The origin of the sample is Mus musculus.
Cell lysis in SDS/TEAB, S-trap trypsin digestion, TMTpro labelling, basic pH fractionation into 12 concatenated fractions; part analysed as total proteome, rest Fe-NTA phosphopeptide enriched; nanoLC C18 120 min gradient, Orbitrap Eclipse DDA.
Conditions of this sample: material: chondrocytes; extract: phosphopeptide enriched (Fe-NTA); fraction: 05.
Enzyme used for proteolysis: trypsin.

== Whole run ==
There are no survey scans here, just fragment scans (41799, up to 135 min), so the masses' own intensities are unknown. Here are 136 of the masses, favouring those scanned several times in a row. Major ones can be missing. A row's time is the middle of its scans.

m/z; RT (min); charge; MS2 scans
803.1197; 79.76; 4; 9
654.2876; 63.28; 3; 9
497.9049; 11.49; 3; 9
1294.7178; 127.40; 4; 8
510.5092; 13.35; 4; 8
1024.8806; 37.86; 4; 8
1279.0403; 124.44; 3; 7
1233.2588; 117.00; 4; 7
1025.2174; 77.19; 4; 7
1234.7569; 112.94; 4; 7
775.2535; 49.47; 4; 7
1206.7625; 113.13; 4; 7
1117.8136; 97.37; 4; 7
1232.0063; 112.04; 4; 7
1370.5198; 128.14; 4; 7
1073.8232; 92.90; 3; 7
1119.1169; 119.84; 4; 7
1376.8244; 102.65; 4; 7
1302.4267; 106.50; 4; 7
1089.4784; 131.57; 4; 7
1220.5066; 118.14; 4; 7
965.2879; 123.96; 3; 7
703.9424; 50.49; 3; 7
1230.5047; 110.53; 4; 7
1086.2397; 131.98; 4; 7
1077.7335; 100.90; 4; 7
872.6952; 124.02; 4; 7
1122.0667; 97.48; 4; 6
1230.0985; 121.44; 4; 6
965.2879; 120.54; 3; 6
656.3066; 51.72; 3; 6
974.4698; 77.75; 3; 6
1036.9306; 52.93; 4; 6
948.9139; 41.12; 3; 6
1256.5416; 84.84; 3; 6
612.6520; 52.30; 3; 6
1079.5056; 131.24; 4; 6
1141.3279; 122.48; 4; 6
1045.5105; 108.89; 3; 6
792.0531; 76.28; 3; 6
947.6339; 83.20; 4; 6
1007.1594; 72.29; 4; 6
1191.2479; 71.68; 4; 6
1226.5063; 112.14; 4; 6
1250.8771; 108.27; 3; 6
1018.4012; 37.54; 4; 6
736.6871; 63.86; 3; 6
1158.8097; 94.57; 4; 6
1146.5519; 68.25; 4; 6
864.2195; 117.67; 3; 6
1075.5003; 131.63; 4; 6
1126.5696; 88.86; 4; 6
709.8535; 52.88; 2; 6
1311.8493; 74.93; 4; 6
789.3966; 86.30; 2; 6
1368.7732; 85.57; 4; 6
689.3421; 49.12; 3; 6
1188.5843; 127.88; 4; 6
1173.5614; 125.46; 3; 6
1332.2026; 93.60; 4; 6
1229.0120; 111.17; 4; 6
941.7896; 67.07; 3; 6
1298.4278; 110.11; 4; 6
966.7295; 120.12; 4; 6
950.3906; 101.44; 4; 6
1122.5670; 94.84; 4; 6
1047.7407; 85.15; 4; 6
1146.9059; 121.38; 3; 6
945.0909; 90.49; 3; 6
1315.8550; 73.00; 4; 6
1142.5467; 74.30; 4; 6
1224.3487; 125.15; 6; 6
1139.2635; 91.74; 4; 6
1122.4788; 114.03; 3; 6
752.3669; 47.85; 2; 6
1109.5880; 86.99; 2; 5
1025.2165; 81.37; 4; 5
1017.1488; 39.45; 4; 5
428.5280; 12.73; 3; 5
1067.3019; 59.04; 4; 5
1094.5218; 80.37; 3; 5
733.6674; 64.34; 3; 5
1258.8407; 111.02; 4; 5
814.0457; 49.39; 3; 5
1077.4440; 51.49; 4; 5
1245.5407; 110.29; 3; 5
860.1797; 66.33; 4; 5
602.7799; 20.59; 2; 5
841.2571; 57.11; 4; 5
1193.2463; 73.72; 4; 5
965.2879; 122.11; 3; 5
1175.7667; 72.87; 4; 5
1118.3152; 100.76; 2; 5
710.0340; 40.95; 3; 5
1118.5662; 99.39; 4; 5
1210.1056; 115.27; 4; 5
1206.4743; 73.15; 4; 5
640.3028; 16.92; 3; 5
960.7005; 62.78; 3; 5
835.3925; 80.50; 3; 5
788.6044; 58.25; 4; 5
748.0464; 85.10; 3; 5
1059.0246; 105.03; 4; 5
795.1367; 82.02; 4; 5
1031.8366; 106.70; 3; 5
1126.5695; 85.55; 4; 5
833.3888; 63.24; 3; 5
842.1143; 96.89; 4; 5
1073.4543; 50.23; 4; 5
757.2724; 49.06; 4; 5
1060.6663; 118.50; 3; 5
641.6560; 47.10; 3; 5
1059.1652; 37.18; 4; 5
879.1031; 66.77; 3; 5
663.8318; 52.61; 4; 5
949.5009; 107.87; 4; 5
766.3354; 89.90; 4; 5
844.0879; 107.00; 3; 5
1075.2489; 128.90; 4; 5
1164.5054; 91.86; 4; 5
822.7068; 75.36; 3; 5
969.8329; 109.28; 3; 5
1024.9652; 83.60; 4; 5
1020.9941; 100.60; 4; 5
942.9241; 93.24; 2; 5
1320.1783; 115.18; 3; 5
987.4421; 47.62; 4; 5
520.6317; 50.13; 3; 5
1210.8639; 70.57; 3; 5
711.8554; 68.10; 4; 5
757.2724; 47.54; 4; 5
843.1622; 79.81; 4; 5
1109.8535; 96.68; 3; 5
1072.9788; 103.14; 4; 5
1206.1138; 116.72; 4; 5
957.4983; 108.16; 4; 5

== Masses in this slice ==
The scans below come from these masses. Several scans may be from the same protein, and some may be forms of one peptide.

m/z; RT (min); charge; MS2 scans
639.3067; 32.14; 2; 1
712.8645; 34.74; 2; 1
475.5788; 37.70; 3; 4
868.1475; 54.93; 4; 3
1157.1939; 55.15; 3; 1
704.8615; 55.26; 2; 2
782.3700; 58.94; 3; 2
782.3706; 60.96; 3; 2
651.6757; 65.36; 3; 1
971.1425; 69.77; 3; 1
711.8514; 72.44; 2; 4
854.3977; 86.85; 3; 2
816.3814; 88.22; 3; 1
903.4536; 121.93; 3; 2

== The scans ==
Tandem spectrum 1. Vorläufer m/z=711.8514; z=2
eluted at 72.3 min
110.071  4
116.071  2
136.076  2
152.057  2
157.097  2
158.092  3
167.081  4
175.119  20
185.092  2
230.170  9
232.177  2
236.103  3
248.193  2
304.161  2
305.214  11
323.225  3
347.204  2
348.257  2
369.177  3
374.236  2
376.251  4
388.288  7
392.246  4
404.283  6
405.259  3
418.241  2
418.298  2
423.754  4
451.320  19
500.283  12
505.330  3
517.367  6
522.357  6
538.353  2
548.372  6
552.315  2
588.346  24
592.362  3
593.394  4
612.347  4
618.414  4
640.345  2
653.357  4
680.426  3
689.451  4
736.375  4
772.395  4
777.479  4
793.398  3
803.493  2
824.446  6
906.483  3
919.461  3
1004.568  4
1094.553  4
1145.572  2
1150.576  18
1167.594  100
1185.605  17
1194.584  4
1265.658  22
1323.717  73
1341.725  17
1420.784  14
Possible sequences:
1. (+304.21)-TFS(+79.97)DGLAATR [85%]
Marked peaks:
110.071  4 ?
116.071  2 ?
136.076  2 ?
152.057  2 ?
157.097  2 ?
158.092  3 y1-NH3
167.081  4 ?
175.119  20 y1
185.092  2 ?
230.170  9 ?
232.177  2 ?
236.103  3 ?
248.193  2 ?
304.161  2 ?
305.214  11 tag ion
323.225  3 ?
347.204  2 y3
348.257  2 ?
369.177  3 ?
374.236  2 ?
376.251  4 ?
388.288  7 ?
392.246  4 ?
404.283  6 ?
405.259  3 ?
418.241  2 y4
418.298  2 ?
423.754  4 ?
451.320  19 ?
500.283  12 ?
505.330  3 ?
517.367  6 ?
522.357  6 ?
538.353  2 ?
548.372  6 ?
552.315  2 ?
588.346  24 y6
592.362  3 ?
593.394  4 ?
612.347  4 ?
618.414  4 ?
640.345  2 ?
653.357  4 ?
680.426  3 ?
689.451  4 ?
736.375  4 ?
772.395  4 y8-H3PO4
777.479  4 ?
793.398  3 ?
803.493  2 ?
824.446  6 ?
906.483  3 ?
919.461  3 y9-H3PO4
1004.568  4 ?
1094.553  4 ?
1145.572  2 ?
1150.576  18 ?
1167.594  100 ?
1185.605  17 ?
1194.584  4 ?
1265.658  22 ?
1323.717  73 ?
1341.725  17 ?
1420.784  14 ?

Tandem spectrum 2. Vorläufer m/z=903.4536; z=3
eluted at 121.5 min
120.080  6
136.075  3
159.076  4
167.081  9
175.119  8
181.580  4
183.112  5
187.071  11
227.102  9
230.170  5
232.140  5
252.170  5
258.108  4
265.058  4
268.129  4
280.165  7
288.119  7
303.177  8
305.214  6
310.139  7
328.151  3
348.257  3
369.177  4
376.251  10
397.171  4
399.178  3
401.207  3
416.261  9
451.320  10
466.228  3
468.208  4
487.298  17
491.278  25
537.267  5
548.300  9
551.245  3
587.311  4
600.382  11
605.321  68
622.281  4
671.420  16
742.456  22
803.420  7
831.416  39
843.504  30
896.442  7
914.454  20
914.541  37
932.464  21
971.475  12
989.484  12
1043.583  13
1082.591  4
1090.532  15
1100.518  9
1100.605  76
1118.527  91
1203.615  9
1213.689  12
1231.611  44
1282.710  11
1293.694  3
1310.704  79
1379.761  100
Possible sequences:
1. (+304.21)-ADGGPETGELPS(+79.97)IGEATAALALAGR [99%]
Marked peaks:
120.080  6 ?
136.075  3 ?
159.076  4 internal TG
167.081  9 ?
175.119  8 y1
181.580  4 ?
183.112  5 ?
187.071  11 internal GE
227.102  9 internal PE
230.170  5 ?
232.140  5 y2
252.170  5 ?
258.108  4 internal GEA
265.058  4 internal PS(+79.97)
268.129  4 ?
280.165  7 ?
288.119  7 internal ETG
303.177  8 y3
305.214  6 tag ion
310.139  7 internal PET-H2O
328.151  3 internal PET
348.257  3 a1
369.177  4 ?
376.251  10 b1
397.171  4 ?
399.178  3 ?
401.207  3 ?
416.261  9 y4
451.320  10 ?
466.228  3 ?
468.208  4 ?
487.298  17 y5
491.278  25 b2
537.267  5 ?
548.300  9 b3
551.245  3 ?
587.311  4 b4-H2O
600.382  11 y6
605.321  68 b4
622.281  4 ?
671.420  16 y7
742.456  22 y8
803.420  7 a6
831.416  39 b6
843.504  30 y9
896.442  7 ?
914.454  20 b7-H2O
914.541  37 y10
932.464  21 b7
971.475  12 b8-H2O
989.484  12 b8
1043.583  13 y11
1082.591  4 y12-H2O
1090.532  15 a9
1100.518  9 b9-H2O
1100.605  76 y12
1118.527  91 b9
1203.615  9 a10
1213.689  12 y13
1231.611  44 b10
1282.710  11 y14-H3PO4
1293.694  3 ?
1310.704  79 ?
1379.761  100 y15-H3PO4

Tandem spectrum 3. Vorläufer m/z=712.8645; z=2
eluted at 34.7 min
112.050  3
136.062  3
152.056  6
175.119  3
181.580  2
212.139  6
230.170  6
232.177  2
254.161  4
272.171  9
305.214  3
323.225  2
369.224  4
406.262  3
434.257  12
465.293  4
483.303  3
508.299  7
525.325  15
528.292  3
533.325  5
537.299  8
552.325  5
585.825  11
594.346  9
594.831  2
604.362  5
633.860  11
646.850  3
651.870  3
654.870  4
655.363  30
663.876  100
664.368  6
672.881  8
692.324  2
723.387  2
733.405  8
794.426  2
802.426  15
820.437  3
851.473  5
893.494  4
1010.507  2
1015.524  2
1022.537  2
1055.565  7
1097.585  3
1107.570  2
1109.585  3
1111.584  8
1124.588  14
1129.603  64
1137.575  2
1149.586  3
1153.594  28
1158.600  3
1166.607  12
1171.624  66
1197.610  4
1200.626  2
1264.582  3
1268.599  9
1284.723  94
Possible sequences:
1. (+304.21)-EVAES(+79.97)PRPR [99%]
Marked peaks:
112.050  3 ?
136.062  3 ?
152.056  6 ?
175.119  3 y1
181.580  2 ?
212.139  6 ?
230.170  6 ?
232.177  2 ?
254.161  4 y2-H2O
272.171  9 y2
305.214  3 tag ion
323.225  2 ?
369.224  4 ?
406.262  3 a1
434.257  12 b1
465.293  4 ?
483.303  3 ?
508.299  7 y4-NH3
525.325  15 y4
528.292  3 b7-H3PO4 2+
533.325  5 b2
537.299  8 ?
552.325  5 ?
585.825  11 ?
594.346  9 y5-H3PO4
594.831  2 ?
604.362  5 b3
633.860  11 ?
646.850  3 ?
651.870  3 ?
654.870  4 ?
655.363  30 ?
663.876  100 parent-H3PO4 2+
664.368  6 ?
672.881  8 ?
692.324  2 y5
723.387  2 y6-H3PO4
733.405  8 b4
794.426  2 y7-H3PO4
802.426  15 b5-H3PO4
820.437  3 ?
851.473  5 ?
893.494  4 y8-H3PO4
1010.507  2 ?
1015.524  2 ?
1022.537  2 ?
1055.565  7 ?
1097.585  3 ?
1107.570  2 ?
1109.585  3 ?
1111.584  8 ?
1124.588  14 ?
1129.603  64 ?
1137.575  2 ?
1149.586  3 ?
1153.594  28 ?
1158.600  3 ?
1166.607  12 ?
1171.624  66 ?
1197.610  4 ?
1200.626  2 ?
1264.582  3 ?
1268.599  9 ?
1284.723  94 ?

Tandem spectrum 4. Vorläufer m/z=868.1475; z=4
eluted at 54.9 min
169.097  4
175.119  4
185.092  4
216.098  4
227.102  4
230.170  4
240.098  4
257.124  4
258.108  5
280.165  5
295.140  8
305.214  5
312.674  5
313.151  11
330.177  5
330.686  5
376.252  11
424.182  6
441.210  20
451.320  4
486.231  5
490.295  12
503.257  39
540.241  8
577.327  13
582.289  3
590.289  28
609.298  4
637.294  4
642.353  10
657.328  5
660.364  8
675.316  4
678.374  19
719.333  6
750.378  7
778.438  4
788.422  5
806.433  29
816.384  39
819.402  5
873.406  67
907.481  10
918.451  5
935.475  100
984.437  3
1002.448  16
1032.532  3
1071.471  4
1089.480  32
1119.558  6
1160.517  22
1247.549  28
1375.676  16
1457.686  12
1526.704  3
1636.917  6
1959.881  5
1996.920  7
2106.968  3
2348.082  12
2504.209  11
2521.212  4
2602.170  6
Possible sequences:
1. (+304.21)-ANSTQEPSQQPASSGAS(+79.97)PLSASEGPESPGSSR [80%]
2. (+304.21)-ANSTQEPSQQPAS(+79.97)SGASPLSASEGPESPGSSR [10%]
3. (+304.21)-ANSTQEPSQQPASS(+79.97)GASPLSASEGPESPGSSR [10%]
Too few site-determining ions to place the modification firmly.
Marked peaks (first sequence):
169.097  4 internal PA
175.119  4 y1
185.092  4 internal PS
216.098  4 internal SQ
227.102  4 internal EP
230.170  4 ?
240.098  4 internal QE-H2O
257.124  4 internal QQ
258.108  5 internal QE
280.165  5 ?
295.140  8 internal PSQ-H2O
305.214  5 tag ion
312.674  5 ?
313.151  11 internal PSQ
330.177  5 ?
330.686  5 ?
376.252  11 b1
424.182  6 ?
441.210  20 internal PSQQ
451.320  4 ?
486.231  5 y5-NH3
490.295  12 b2
503.257  39 y5
540.241  8 ?
577.327  13 b3
582.289  3 ?
590.289  28 y6
609.298  4 internal PSQQPA
637.294  4 ?
642.353  10 ?
657.328  5 ?
660.364  8 b4-H2O
675.316  4 ?
678.374  19 b4
719.333  6 y7
750.378  7 ?
778.438  4 a5
788.422  5 b5-H2O
806.433  29 b5
816.384  39 y8
819.402  5 ?
873.406  67 y9
907.481  10 a6
918.451  5 b6-NH3
935.475  100 b6
984.437  3 y10-H2O
1002.448  16 y10
1032.532  3 b7
1071.471  4 y11-H2O
1089.480  32 y11
1119.558  6 b8
1160.517  22 y12
1247.549  28 y13
1375.676  16 b10
1457.686  12 y15
1526.704  3 y16-H3PO4
1636.917  6 ?
1959.881  5 ?
1996.920  7 y22-H3PO4
2106.968  3 ?
2348.082  12 ?
2504.209  11 ?
2521.212  4 ?
2602.170  6 ?

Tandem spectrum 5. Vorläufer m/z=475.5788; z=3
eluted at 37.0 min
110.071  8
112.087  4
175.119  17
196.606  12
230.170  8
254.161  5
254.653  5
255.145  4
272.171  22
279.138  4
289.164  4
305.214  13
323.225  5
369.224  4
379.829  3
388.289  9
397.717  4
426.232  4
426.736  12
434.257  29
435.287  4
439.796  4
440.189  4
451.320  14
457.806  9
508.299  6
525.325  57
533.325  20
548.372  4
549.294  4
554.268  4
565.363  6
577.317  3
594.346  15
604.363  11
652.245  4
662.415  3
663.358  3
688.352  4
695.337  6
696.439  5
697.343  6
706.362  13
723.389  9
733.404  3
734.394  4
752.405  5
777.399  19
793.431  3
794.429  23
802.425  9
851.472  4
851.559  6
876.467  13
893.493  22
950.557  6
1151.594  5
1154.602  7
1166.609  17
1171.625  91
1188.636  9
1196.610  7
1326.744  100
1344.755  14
Same neutral mass as scan 3, in a different charge state, but 2 min later. The peaks in common include scan 3's b1, b2, b3, b4, y1, y2 and y4.
Possible sequences:
1. (+304.21)-EVAES(+79.97)PRPR [99%]
Marked peaks:
110.071  8 ?
112.087  4 immonium R-NH3
175.119  17 y1
196.606  12 ?
230.170  8 ?
254.161  5 y2-H2O
254.653  5 y4-NH3 2+
255.145  4 y2-NH3
272.171  22 y2
279.138  4 ?
289.164  4 ?
305.214  13 tag ion
323.225  5 ?
369.224  4 ?
379.829  3 ?
388.289  9 ?
397.717  4 y7-H3PO4 2+
426.232  4 ?
426.736  12 ?
434.257  29 b1
435.287  4 ?
439.796  4 ?
440.189  4 ?
451.320  14 ?
457.806  9 ?
508.299  6 y4-NH3
525.325  57 y4
533.325  20 b2
548.372  4 ?
549.294  4 ?
554.268  4 ?
565.363  6 ?
577.317  3 ?
594.346  15 y5-H3PO4
604.363  11 b3
652.245  4 ?
662.415  3 ?
663.358  3 ?
688.352  4 ?
695.337  6 ?
696.439  5 ?
697.343  6 ?
706.362  13 ?
723.389  9 y6-H3PO4
733.404  3 b4
734.394  4 ?
752.405  5 ?
777.399  19 ?
793.431  3 ?
794.429  23 y7-H3PO4
802.425  9 b5-H3PO4
851.472  4 ?
851.559  6 ?
876.467  13 ?
893.493  22 y8-H3PO4
950.557  6 ?
1151.594  5 ?
1154.602  7 ?
1166.609  17 ?
1171.625  91 ?
1188.636  9 ?
1196.610  7 ?
1326.744  100 ?
1344.755  14 ?

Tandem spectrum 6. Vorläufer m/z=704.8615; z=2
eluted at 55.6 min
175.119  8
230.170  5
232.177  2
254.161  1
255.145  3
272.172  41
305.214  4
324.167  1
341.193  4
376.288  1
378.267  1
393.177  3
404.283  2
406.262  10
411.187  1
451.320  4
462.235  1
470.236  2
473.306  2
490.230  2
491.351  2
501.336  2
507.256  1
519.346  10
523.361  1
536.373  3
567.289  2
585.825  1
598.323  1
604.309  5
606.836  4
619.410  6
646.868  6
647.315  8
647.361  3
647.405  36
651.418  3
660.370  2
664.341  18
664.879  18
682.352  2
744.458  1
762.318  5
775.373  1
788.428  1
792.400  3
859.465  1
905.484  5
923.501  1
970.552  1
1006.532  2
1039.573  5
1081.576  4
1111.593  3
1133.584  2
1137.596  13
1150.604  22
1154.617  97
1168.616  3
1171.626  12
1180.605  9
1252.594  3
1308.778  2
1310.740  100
Possible sequences:
1. (+304.21)-TLQPPES(+79.97)PR [99%]
Marked peaks:
175.119  8 y1
230.170  5 ?
232.177  2 ?
254.161  1 y2-H2O
255.145  3 y2-NH3
272.172  41 y2
305.214  4 tag ion
324.167  1 ?
341.193  4 y3-H3PO4
376.288  1 ?
378.267  1 a1
393.177  3 ?
404.283  2 ?
406.262  10 b1
411.187  1 ?
451.320  4 ?
462.235  1 ?
470.236  2 y4-H3PO4
473.306  2 ?
490.230  2 ?
491.351  2 a2
501.336  2 b2-H2O
507.256  1 ?
519.346  10 b2
523.361  1 ?
536.373  3 ?
567.289  2 y5-H3PO4
585.825  1 ?
598.323  1 ?
604.309  5 ?
606.836  4 ?
619.410  6 a3
646.868  6 ?
647.315  8 ?
647.361  3 ?
647.405  36 b3
651.418  3 ?
660.370  2 ?
664.341  18 y6-H3PO4
664.879  18 ?
682.352  2 ?
744.458  1 b4
762.318  5 y6
775.373  1 ?
788.428  1 ?
792.400  3 y7-H3PO4
859.465  1 ?
905.484  5 y8-H3PO4
923.501  1 ?
970.552  1 b6
1006.532  2 ?
1039.573  5 b7-H3PO4
1081.576  4 ?
1111.593  3 ?
1133.584  2 ?
1137.596  13 ?
1150.604  22 ?
1154.617  97 ?
1168.616  3 ?
1171.626  12 ?
1180.605  9 ?
1252.594  3 ?
1308.778  2 ?
1310.740  100 ?

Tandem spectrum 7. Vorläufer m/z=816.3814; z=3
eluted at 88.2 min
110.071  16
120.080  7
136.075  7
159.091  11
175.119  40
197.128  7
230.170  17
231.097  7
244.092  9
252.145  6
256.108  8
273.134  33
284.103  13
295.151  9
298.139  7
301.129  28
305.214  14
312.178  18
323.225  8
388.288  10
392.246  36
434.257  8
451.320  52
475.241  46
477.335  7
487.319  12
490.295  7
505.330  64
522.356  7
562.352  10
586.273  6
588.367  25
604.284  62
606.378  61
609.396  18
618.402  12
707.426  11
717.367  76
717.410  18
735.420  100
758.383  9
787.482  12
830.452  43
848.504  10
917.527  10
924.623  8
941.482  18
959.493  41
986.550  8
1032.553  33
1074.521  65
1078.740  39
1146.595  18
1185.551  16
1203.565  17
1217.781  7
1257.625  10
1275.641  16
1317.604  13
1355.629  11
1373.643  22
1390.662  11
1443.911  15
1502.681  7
Possible sequences:
1. (+304.21)-SITEIS(+79.97)DNEDELLEYHR [99%]
Marked peaks:
110.071  16 immonium H
120.080  7 ?
136.075  7 immonium Y
159.091  11 ?
175.119  40 y1
197.128  7 ?
230.170  17 ?
231.097  7 internal TE
244.092  9 internal NE
252.145  6 ?
256.108  8 ?
273.134  33 internal YH-CO
284.103  13 ?
295.151  9 y2-NH3
298.139  7 ?
301.129  28 internal YH
305.214  14 tag ion
312.178  18 y2
323.225  8 ?
388.288  10 ?
392.246  36 b1
434.257  8 ?
451.320  52 ?
475.241  46 y3
477.335  7 a2
487.319  12 b2-H2O
490.295  7 ?
505.330  64 b2
522.356  7 ?
562.352  10 ?
586.273  6 y4-H2O
588.367  25 b3-H2O
604.284  62 y4
606.378  61 b3
609.396  18 ?
618.402  12 ?
707.426  11 a4
717.367  76 y5
717.410  18 b4-H2O
735.420  100 b4
758.383  9 ?
787.482  12 ?
830.452  43 y6
848.504  10 b5
917.527  10 b6-H3PO4
924.623  8 ?
941.482  18 y7-H2O
959.493  41 y7
986.550  8 ?
1032.553  33 b7-H3PO4
1074.521  65 y8
1078.740  39 ?
1146.595  18 b8-H3PO4
1185.551  16 y9-H2O
1203.565  17 y9
1217.781  7 ?
1257.625  10 ?
1275.641  16 b9-H3PO4
1317.604  13 y10
1355.629  11 ?
1373.643  22 ?
1390.662  11 b10-H3PO4
1443.911  15 ?
1502.681  7 ?

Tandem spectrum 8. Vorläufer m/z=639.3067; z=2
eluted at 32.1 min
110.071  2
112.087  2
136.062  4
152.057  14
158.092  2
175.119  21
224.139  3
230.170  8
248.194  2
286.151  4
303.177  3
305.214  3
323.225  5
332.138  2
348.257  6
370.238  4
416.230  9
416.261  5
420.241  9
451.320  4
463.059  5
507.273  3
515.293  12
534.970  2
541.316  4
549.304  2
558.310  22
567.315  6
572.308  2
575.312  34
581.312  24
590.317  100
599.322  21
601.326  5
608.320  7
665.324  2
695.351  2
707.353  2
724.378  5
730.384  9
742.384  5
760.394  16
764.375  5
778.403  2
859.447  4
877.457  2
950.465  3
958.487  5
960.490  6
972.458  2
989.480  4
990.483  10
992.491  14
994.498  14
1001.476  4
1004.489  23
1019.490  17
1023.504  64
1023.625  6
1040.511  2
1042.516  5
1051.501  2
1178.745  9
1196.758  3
Possible sequences:
1. (+304.21)-DSTSS(+79.97)LQR [95%]
Marked peaks:
110.071  2 ?
112.087  2 immonium R-NH3
136.062  4 ?
152.057  14 ?
158.092  2 y1-NH3
175.119  21 y1
224.139  3 ?
230.170  8 ?
248.194  2 ?
286.151  4 y2-NH3
303.177  3 y2
305.214  3 tag ion
323.225  5 ?
332.138  2 ?
348.257  6 ?
370.238  4 ?
416.230  9 ?
416.261  5 y3
420.241  9 b1
451.320  4 ?
463.059  5 ?
507.273  3 b2
515.293  12 ?
534.970  2 ?
541.316  4 ?
549.304  2 ?
558.310  22 ?
567.315  6 ?
572.308  2 ?
575.312  34 ?
581.312  24 ?
590.317  100 parent-H3PO4 2+
599.322  21 ?
601.326  5 ?
608.320  7 b3
665.324  2 ?
695.351  2 b4
707.353  2 ?
724.378  5 ?
730.384  9 ?
742.384  5 ?
760.394  16 y7-H3PO4
764.375  5 b5-H3PO4
778.403  2 ?
859.447  4 ?
877.457  2 b6-H3PO4
950.465  3 ?
958.487  5 ?
960.490  6 ?
972.458  2 ?
989.480  4 ?
990.483  10 ?
992.491  14 ?
994.498  14 ?
1001.476  4 ?
1004.489  23 ?
1019.490  17 ?
1023.504  64 ?
1023.625  6 ?
1040.511  2 ?
1042.516  5 ?
1051.501  2 ?
1178.745  9 ?
1196.758  3 ?

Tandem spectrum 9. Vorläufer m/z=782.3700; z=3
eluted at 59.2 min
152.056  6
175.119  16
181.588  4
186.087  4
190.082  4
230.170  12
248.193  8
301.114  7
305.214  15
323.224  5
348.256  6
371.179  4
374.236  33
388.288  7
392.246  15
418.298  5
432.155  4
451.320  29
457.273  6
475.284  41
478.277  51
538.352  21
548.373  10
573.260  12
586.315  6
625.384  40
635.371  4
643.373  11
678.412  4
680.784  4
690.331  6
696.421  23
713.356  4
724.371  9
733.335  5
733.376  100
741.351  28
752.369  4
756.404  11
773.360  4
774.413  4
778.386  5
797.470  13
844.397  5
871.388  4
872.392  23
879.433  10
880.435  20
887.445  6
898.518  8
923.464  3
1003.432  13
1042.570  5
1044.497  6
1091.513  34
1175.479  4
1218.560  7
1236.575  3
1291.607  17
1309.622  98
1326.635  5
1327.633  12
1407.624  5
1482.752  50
Possible sequences:
1. (+304.21)-ST(+79.97)PAMMN(+0.98)GQGSTTASSK(+304.21) [90%]
Marked peaks:
152.056  6 ?
175.119  16 ?
181.588  4 ?
186.087  4 ?
190.082  4 ?
230.170  12 ?
248.193  8 ?
301.114  7 internal N(+0.98)GQ
305.214  15 tag ion
323.224  5 ?
348.256  6 ?
371.179  4 ?
374.236  33 ?
388.288  7 ?
392.246  15 b1
418.298  5 ?
432.155  4 internal MN(+0.98)GQ
451.320  29 y1
457.273  6 ?
475.284  41 b2-H3PO4
478.277  51 ?
538.352  21 y2
548.373  10 ?
573.260  12 b2
586.315  6 ?
625.384  40 y3
635.371  4 ?
643.373  11 b4-H3PO4
678.412  4 y4-H2O
680.784  4 ?
690.331  6 ?
696.421  23 y4
713.356  4 a4
724.371  9 ?
733.335  5 ?
733.376  100 ?
741.351  28 b4
752.369  4 ?
756.404  11 ?
773.360  4 ?
774.413  4 b5-H3PO4
778.386  5 ?
797.470  13 y5
844.397  5 a5
871.388  4 ?
872.392  23 b5
879.433  10 ?
880.435  20 ?
887.445  6 ?
898.518  8 y6
923.464  3 ?
1003.432  13 b6
1042.570  5 y8
1044.497  6 ?
1091.513  34 ?
1175.479  4 b8
1218.560  7 ?
1236.575  3 ?
1291.607  17 ?
1309.622  98 ?
1326.635  5 ?
1327.633  12 ?
1407.624  5 ?
1482.752  50 ?

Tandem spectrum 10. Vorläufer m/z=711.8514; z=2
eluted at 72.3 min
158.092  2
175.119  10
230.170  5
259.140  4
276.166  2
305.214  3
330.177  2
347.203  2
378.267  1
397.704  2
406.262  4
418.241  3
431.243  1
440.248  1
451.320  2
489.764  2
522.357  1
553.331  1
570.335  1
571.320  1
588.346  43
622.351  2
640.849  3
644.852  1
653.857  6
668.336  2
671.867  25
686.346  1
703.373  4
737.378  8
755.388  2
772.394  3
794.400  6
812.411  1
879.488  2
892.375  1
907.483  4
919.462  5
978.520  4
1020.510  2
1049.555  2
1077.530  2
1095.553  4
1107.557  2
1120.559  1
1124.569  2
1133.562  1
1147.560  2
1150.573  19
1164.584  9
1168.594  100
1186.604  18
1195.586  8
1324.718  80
Same precursor as scan 1 and at about the same time. Recurring here: scan 1's y1, y3, y4 and y6.
Possible sequences:
1. (+304.21)-TFS(+79.97)DGLAATR [99%]
Marked peaks:
158.092  2 y1-NH3
175.119  10 y1
230.170  5 ?
259.140  4 y2-NH3
276.166  2 y2
305.214  3 tag ion
330.177  2 y3-NH3
347.203  2 y3
378.267  1 a1
397.704  2 ?
406.262  4 b1
418.241  3 y4
431.243  1 ?
440.248  1 ?
451.320  2 ?
489.764  2 ?
522.357  1 ?
553.331  1 b2
570.335  1 y6-H2O
571.320  1 y6-NH3
588.346  43 y6
622.351  2 b3-H3PO4
640.849  3 ?
644.852  1 ?
653.857  6 ?
668.336  2 ?
671.867  25 ?
686.346  1 y7-NH3
703.373  4 y7
737.378  8 b4-H3PO4
755.388  2 ?
772.394  3 y8-H3PO4
794.400  6 b5-H3PO4
812.411  1 ?
879.488  2 ?
892.375  1 b5
907.483  4 b6-H3PO4
919.462  5 y9-H3PO4
978.520  4 b7-H3PO4
1020.510  2 ?
1049.555  2 b8-H3PO4
1077.530  2 ?
1095.553  4 ?
1107.557  2 ?
1120.559  1 ?
1124.569  2 ?
1133.562  1 ?
1147.560  2 ?
1150.573  19 ?
1164.584  9 ?
1168.594  100 ?
1186.604  18 ?
1195.586  8 ?
1324.718  80 ?

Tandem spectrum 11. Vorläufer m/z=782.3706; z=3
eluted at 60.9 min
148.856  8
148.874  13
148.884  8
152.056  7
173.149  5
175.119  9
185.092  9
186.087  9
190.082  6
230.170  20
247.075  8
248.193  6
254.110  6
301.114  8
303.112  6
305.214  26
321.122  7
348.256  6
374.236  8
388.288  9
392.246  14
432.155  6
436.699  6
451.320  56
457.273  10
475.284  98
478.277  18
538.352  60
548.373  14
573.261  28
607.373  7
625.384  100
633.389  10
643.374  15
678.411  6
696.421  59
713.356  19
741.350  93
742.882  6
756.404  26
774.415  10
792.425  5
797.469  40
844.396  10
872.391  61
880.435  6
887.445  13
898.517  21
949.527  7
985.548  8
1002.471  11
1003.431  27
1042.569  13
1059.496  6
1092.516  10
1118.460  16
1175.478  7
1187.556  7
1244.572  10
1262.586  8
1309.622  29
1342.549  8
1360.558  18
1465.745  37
The same precursor as scan 9, but 2 min later. Recurring here: that scan's b8, y1, y2, y3, y4, y5, y6 and y8.
Possible sequences:
1. (+304.21)-ST(+79.97)PAMMN(+0.98)GQGSTTASSK(+304.21) [90%]
Marked peaks:
148.856  8 ?
148.874  13 ?
148.884  8 ?
152.056  7 ?
173.149  5 ?
175.119  9 ?
185.092  9 ?
186.087  9 internal GQ
190.082  6 ?
230.170  20 ?
247.075  8 internal MN(+0.98)
248.193  6 ?
254.110  6 ?
301.114  8 internal N(+0.98)GQ
303.112  6 ?
305.214  26 tag ion
321.122  7 ?
348.256  6 ?
374.236  8 ?
388.288  9 ?
392.246  14 b1
432.155  6 internal MN(+0.98)GQ
436.699  6 ?
451.320  56 y1
457.273  10 ?
475.284  98 b2-H3PO4
478.277  18 ?
538.352  60 y2
548.373  14 ?
573.261  28 b2
607.373  7 y3-H2O
625.384  100 y3
633.389  10 ?
643.374  15 b4-H3PO4
678.411  6 y4-H2O
696.421  59 y4
713.356  19 a4
741.350  93 b4
742.882  6 ?
756.404  26 ?
774.415  10 b5-H3PO4
792.425  5 ?
797.469  40 y5
844.396  10 a5
872.391  61 b5
880.435  6 ?
887.445  13 ?
898.517  21 y6
949.527  7 ?
985.548  8 y7
1002.471  11 ?
1003.431  27 b6
1042.569  13 y8
1059.496  6 ?
1092.516  10 ?
1118.460  16 b7
1175.478  7 b8
1187.556  7 ?
1244.572  10 ?
1262.586  8 b10-H3PO4
1309.622  29 ?
1342.549  8 b10-H2O
1360.558  18 b10
1465.745  37 ?

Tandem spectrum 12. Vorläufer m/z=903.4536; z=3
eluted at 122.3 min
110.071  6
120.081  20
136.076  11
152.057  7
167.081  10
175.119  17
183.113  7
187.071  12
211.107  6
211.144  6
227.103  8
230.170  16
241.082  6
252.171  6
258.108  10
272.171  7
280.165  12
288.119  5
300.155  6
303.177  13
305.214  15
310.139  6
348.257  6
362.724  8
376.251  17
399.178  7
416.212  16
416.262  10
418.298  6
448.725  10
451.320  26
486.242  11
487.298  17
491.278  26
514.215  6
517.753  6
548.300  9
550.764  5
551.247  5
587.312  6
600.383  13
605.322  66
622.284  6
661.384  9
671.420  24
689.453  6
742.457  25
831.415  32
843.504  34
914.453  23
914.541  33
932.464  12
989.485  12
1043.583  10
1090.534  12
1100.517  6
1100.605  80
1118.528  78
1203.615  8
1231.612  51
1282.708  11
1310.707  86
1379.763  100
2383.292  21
Same precursor as scan 2. The peaks in common include scan 2's y5, y6, y7, y8, y9, y10, y11 and y12.
Possible sequences:
1. (+304.21)-ADGGPETGELPS(+79.97)IGEATAALALAGR [99%]
Marked peaks:
110.071  6 ?
120.081  20 ?
136.076  11 ?
152.057  7 ?
167.081  10 ?
175.119  17 y1
183.113  7 ?
187.071  12 internal GE
211.107  6 ?
211.144  6 internal LP
227.103  8 internal PE
230.170  16 ?
241.082  6 ?
252.171  6 ?
258.108  10 internal GEA
272.171  7 ?
280.165  12 ?
288.119  5 internal ETG
300.155  6 internal GEL
303.177  13 y3
305.214  15 tag ion
310.139  6 ?
348.257  6 a1
362.724  8 ?
376.251  17 b1
399.178  7 ?
416.212  16 ?
416.262  10 y4
418.298  6 ?
448.725  10 ?
451.320  26 ?
486.242  11 ?
487.298  17 y5
491.278  26 b2
514.215  6 internal PETGE
517.753  6 ?
548.300  9 b3
550.764  5 ?
551.247  5 ?
587.312  6 b4-H2O
600.383  13 y6
605.322  66 b4
622.284  6 ?
661.384  9 ?
671.420  24 y7
689.453  6 ?
742.457  25 y8
831.415  32 b6
843.504  34 y9
914.453  23 b7-H2O
914.541  33 y10
932.464  12 b7
989.485  12 b8
1043.583  10 y11
1090.534  12 a9
1100.517  6 b9-H2O
1100.605  80 y12
1118.528  78 b9
1203.615  8 a10
1231.612  51 b10
1282.708  11 y14-H3PO4
1310.707  86 ?
1379.763  100 y15-H3PO4
2383.292  21 ?

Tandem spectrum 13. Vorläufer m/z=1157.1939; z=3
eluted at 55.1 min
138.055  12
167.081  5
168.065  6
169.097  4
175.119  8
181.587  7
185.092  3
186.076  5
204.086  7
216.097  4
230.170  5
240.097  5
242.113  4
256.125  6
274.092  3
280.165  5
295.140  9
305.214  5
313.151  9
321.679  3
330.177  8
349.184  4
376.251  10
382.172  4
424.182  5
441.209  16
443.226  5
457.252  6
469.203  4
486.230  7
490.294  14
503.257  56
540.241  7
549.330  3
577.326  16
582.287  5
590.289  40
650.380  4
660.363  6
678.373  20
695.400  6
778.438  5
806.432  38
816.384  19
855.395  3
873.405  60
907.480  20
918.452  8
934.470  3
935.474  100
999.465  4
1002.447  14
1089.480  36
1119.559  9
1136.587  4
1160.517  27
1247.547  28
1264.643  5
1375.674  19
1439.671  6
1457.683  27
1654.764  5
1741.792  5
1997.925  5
Possible sequences:
1. (+304.21)-ANSTQEPSQQPASSGAS(+79.97)PLSASEGPESPGSSR [95%]
Marked peaks:
138.055  12 ?
167.081  5 internal PS-H2O
168.065  6 ?
169.097  4 internal PA
175.119  8 y1
181.587  7 ?
185.092  3 internal PS
186.076  5 ?
204.086  7 ?
216.097  4 internal SQ
230.170  5 ?
240.097  5 ?
242.113  4 internal SPG
256.125  6 ?
274.092  3 ?
280.165  5 ?
295.140  9 internal PSQ-H2O
305.214  5 tag ion
313.151  9 internal PSQ
321.679  3 ?
330.177  8 ?
349.184  4 y3
376.251  10 b1
382.172  4 ?
424.182  5 ?
441.209  16 internal PSQQ
443.226  5 ?
457.252  6 ?
469.203  4 ?
486.230  7 y5-NH3
490.294  14 b2
503.257  56 y5
540.241  7 ?
549.330  3 a3
577.326  16 b3
582.287  5 ?
590.289  40 y6
650.380  4 a4
660.363  6 b4-H2O
678.373  20 b4
695.400  6 ?
778.438  5 a5
806.432  38 b5
816.384  19 y8
855.395  3 y9-H2O
873.405  60 y9
907.480  20 a6
918.452  8 b6-NH3
934.470  3 ?
935.474  100 b6
999.465  4 ?
1002.447  14 y10
1089.480  36 y11
1119.559  9 b8
1136.587  4 ?
1160.517  27 y12
1247.547  28 y13
1264.643  5 ?
1375.674  19 b10
1439.671  6 y15-H2O
1457.683  27 y15
1654.764  5 y18-H3PO4
1741.792  5 y19-H3PO4
1997.925  5 ?

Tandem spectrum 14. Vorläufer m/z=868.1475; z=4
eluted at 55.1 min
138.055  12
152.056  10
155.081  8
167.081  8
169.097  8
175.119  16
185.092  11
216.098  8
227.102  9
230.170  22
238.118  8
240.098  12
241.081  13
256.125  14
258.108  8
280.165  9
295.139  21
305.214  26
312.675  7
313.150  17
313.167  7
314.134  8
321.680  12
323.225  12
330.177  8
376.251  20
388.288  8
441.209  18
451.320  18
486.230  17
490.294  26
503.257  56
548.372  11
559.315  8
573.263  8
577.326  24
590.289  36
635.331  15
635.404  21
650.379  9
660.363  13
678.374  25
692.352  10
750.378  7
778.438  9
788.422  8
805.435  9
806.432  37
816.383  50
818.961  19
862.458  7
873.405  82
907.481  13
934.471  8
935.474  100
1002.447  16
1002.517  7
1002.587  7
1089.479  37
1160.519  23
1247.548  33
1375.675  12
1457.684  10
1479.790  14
Same neutral mass as scan 13, at another charge and at about the same time. Recurring here: that scan's y6, y8, y9, y10, y11, y12, y13 and y15.
Possible sequences:
1. (+304.21)-ANSTQEPSQQPASSGAS(+79.97)PLSASEGPESPGSSR [65%]
2. (+304.21)-ANSTQEPSQQPAS(+79.97)SGASPLSASEGPESPGSSR [15%]
3. (+304.21)-ANSTQEPSQQPASS(+79.97)GASPLSASEGPESPGSSR [15%]
Too few site-determining ions to place the modification firmly.
Marked peaks (first sequence):
138.055  12 ?
152.056  10 ?
155.081  8 internal GP
167.081  8 internal PS-H2O
169.097  8 internal PA
175.119  16 y1
185.092  11 internal PS
216.098  8 internal SQ
227.102  9 internal EP
230.170  22 ?
238.118  8 ?
240.098  12 internal QE-H2O
241.081  13 ?
256.125  14 ?
258.108  8 internal QE
280.165  9 ?
295.139  21 internal PSQ-H2O
305.214  26 tag ion
312.675  7 ?
313.150  17 internal PSQ
313.167  7 ?
314.134  8 internal EPS
321.680  12 ?
323.225  12 ?
330.177  8 ?
376.251  20 b1
388.288  8 ?
441.209  18 internal PSQQ
451.320  18 ?
486.230  17 y5-NH3
490.294  26 b2
503.257  56 y5
548.372  11 ?
559.315  8 b3-H2O
573.263  8 y6-NH3
577.326  24 b3
590.289  36 y6
635.331  15 ?
635.404  21 ?
650.379  9 a4
660.363  13 b4-H2O
678.374  25 b4
692.352  10 ?
750.378  7 ?
778.438  9 a5
788.422  8 b5-H2O
805.435  9 ?
806.432  37 b5
816.383  50 y8
818.961  19 ?
862.458  7 ?
873.405  82 y9
907.481  13 a6
934.471  8 ?
935.474  100 b6
1002.447  16 y10
1002.517  7 ?
1002.587  7 ?
1089.479  37 y11
1160.519  23 y12
1247.548  33 y13
1375.675  12 b10
1457.684  10 y15
1479.790  14 ?

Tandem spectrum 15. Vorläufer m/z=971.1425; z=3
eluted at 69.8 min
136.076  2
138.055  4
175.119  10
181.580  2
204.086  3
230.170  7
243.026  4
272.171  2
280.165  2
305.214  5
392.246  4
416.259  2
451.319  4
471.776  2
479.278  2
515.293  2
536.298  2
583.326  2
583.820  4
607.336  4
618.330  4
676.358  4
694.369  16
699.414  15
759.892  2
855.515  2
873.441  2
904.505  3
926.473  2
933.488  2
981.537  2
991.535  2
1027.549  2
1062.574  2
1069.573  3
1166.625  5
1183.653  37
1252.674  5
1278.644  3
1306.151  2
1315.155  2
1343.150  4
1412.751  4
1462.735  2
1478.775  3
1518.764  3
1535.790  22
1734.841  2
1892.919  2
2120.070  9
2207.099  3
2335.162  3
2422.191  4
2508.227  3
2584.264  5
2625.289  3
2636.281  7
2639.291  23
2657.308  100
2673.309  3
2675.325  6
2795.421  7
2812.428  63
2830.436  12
Possible sequences:
1. (+304.21)-SSGASPLSASEGPES(+79.97)PGSSRPSVAGLR [99%]
Marked peaks:
136.076  2 ?
138.055  4 ?
175.119  10 y1
181.580  2 ?
204.086  3 ?
230.170  7 ?
243.026  4 ?
272.171  2 ?
280.165  2 ?
305.214  5 tag ion
392.246  4 b1
416.259  2 y4
451.319  4 ?
471.776  2 y9 2+
479.278  2 b2
515.293  2 y10 2+
536.298  2 b3
583.326  2 y12-H2O 2+
583.820  4 y12-NH3 2+
607.336  4 b4
618.330  4 ?
676.358  4 b5-H2O
694.369  16 b5
699.414  15 y7
759.892  2 ?
855.515  2 y8
873.441  2 ?
904.505  3 b7
926.473  2 ?
933.488  2 ?
981.537  2 ?
991.535  2 b8
1027.549  2 ?
1062.574  2 b9
1069.573  3 y11-NH3
1166.625  5 y12-NH3
1183.653  37 y12
1252.674  5 y13-H3PO4
1278.644  3 b11
1306.151  2 ?
1315.155  2 ?
1343.150  4 ?
1412.751  4 ?
1462.735  2 ?
1478.775  3 y15-H3PO4
1518.764  3 ?
1535.790  22 y16-H3PO4
1734.841  2 ?
1892.919  2 ?
2120.070  9 y22-H3PO4
2207.099  3 y23-H3PO4
2335.162  3 y25-H3PO4
2422.191  4 y26-H3PO4
2508.227  3 ?
2584.264  5 ?
2625.289  3 ?
2636.281  7 ?
2639.291  23 ?
2657.308  100 ?
2673.309  3 ?
2675.325  6 ?
2795.421  7 ?
2812.428  63 ?
2830.436  12 ?

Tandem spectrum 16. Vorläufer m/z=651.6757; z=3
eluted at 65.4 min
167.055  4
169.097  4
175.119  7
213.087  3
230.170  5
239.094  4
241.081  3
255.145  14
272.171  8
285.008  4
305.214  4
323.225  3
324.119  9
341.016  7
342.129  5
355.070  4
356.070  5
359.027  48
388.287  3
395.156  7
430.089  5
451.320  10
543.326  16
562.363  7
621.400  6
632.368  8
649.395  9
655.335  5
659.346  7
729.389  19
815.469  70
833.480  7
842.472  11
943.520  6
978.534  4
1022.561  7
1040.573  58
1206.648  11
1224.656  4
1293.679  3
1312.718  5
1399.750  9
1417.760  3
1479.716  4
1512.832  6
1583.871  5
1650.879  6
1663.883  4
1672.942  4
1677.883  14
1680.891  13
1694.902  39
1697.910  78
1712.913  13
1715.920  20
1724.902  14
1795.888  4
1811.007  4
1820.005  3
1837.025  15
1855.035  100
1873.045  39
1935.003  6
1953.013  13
Possible sequences:
1. (+304.21)-TRSPS(+79.97)PTLGESLAPR [99%]
Marked peaks:
167.055  4 ?
169.097  4 ?
175.119  7 y1
213.087  3 ?
230.170  5 ?
239.094  4 ?
241.081  3 ?
255.145  14 y2-NH3
272.171  8 y2
285.008  4 ?
305.214  4 tag ion
323.225  3 ?
324.119  9 ?
341.016  7 ?
342.129  5 ?
355.070  4 ?
356.070  5 ?
359.027  48 ?
388.287  3 ?
395.156  7 ?
430.089  5 ?
451.320  10 ?
543.326  16 y5
562.363  7 b2
621.400  6 a3
632.368  8 b3-NH3
649.395  9 b3
655.335  5 y6-NH3
659.346  7 ?
729.389  19 y7
815.469  70 b5-H3PO4
833.480  7 ?
842.472  11 y8
943.520  6 y9
978.534  4 ?
1022.561  7 y10-H2O
1040.573  58 y10
1206.648  11 y12-H3PO4
1224.656  4 ?
1293.679  3 y13-H3PO4
1312.718  5 b10-H3PO4
1399.750  9 b11-H3PO4
1417.760  3 ?
1479.716  4 b11-H2O
1512.832  6 b12-H3PO4
1583.871  5 b13-H3PO4
1650.879  6 ?
1663.883  4 ?
1672.942  4 ?
1677.883  14 ?
1680.891  13 ?
1694.902  39 ?
1697.910  78 ?
1712.913  13 ?
1715.920  20 ?
1724.902  14 ?
1795.888  4 ?
1811.007  4 ?
1820.005  3 ?
1837.025  15 ?
1855.035  100 ?
1873.045  39 ?
1935.003  6 ?
1953.013  13 parent

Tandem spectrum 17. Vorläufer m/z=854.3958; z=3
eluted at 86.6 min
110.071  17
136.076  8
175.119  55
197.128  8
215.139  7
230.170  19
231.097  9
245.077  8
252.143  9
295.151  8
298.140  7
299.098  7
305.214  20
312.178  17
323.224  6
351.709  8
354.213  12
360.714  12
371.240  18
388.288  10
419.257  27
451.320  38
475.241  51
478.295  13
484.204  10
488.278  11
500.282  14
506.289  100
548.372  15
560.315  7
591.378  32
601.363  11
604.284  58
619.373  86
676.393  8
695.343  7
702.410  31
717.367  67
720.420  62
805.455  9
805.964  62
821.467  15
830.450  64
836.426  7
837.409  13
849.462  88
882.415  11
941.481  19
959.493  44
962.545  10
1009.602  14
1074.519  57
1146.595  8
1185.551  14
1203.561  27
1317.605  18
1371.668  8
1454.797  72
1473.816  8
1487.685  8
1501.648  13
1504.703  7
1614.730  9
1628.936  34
Compared with scan 7, this peptide measures about 114.04 Da heavier. The peaks in common include that scan's y3, y4, y5, y6, y7, y8, y9 and y10. Shifted by that mass: that scan's b1 to 506.289 (b2 here), b2 to 619.373 (b3 here), b3 to 720.420 (b4 here), b4 to 849.462 (b5 here), b5 to 962.545 (b6 here).
Possible sequences:
1. (+304.21)-NSITEIS(+79.97)DNEDELLEYHR [99%]
Marked peaks:
110.071  17 immonium H
136.076  8 immonium Y
175.119  55 y1
197.128  8 internal IT-H2O
215.139  7 internal IT
230.170  19 ?
231.097  9 internal TE
245.077  8 internal ED
252.143  9 ?
295.151  8 y2-NH3
298.140  7 ?
299.098  7 ?
305.214  20 tag ion
312.178  17 y2
323.224  6 ?
351.709  8 ?
354.213  12 ?
360.714  12 ?
371.240  18 ?
388.288  10 ?
419.257  27 b1
451.320  38 ?
475.241  51 y3
478.295  13 a2
484.204  10 ?
488.278  11 b2-H2O
500.282  14 ?
506.289  100 b2
548.372  15 ?
560.315  7 ?
591.378  32 a3
601.363  11 b3-H2O
604.284  58 y4
619.373  86 b3
676.393  8 ?
695.343  7 ?
702.410  31 b4-H2O
717.367  67 y5
720.420  62 b4
805.455  9 ?
805.964  62 ?
821.467  15 a5
830.450  64 y6
836.426  7 ?
837.409  13 ?
849.462  88 b5
882.415  11 ?
941.481  19 y7-H2O
959.493  44 y7
962.545  10 b6
1009.602  14 ?
1074.519  57 y8
1146.595  8 b8-H3PO4
1185.551  14 y9-H2O
1203.561  27 y9
1317.605  18 y10
1371.668  8 ?
1454.797  72 ?
1473.816  8 ?
1487.685  8 ?
1501.648  13 y12-H3PO4
1504.703  7 b11-H3PO4
1614.730  9 y13-H3PO4
1628.936  34 ?

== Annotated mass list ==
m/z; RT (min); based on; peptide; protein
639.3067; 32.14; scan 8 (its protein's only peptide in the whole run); (+304.21)-DSTSS(+79.97)LQR; Rhbdf1 (rests on one peptide)
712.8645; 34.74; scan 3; (+304.21)-EVAES(+79.97)PRPR; Phldb1
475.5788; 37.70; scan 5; (+304.21)-EVAES(+79.97)PRPR; Phldb1
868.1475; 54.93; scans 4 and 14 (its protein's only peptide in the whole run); (+304.21)-ANSTQEPSQQPASSGAS(+79.97)PLSASEGPESPGSSR (site uncertain); Pdlim5 (rests on one peptide)
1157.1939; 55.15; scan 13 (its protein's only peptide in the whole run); (+304.21)-ANSTQEPSQQPASSGAS(+79.97)PLSASEGPESPGSSR; Pdlim5 (rests on one peptide)
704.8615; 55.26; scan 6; (+304.21)-TLQPPES(+79.97)PR; Phldb1
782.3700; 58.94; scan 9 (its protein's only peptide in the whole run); (+304.21)-ST(+79.97)PAMMN(+0.98)GQGSTTASSK(+304.21); Aebp2 (rests on one peptide)
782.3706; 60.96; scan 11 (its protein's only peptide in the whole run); (+304.21)-ST(+79.97)PAMMN(+0.98)GQGSTTASSK(+304.21); Aebp2 (rests on one peptide)
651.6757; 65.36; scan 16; (+304.21)-TRSPS(+79.97)PTLGESLAPR; Phldb1
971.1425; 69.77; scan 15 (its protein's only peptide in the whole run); (+304.21)-SSGASPLSASEGPES(+79.97)PGSSRPSVAGLR; Pdlim5 (rests on one peptide)
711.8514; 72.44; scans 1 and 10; (+304.21)-TFS(+79.97)DGLAATR; Phldb1
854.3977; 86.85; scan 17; (+304.21)-NSITEIS(+79.97)DNEDELLEYHR; Phldb1
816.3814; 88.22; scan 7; (+304.21)-SITEIS(+79.97)DNEDELLEYHR; Phldb1
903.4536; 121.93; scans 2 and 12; (+304.21)-ADGGPETGELPS(+79.97)IGEATAALALAGR; Phldb1

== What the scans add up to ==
- Scans 1, 2, 3, 5, 6, 7, 10, 12, 16 and 17: 7 peptides of Pleckstrin homology-like domain family B member 1 (Phldb1, Q6PDH0). These scans cover residues 429-447, 487-495, 518-532, 579-596 and 629-653 of its 1371 residues.
- Scans 4, 13, 14 and 15: 2 peptides of PDZ and LIM domain protein 5 (Pdlim5, Q8CI51). These scans cover residues 306-344 of its 591 residues.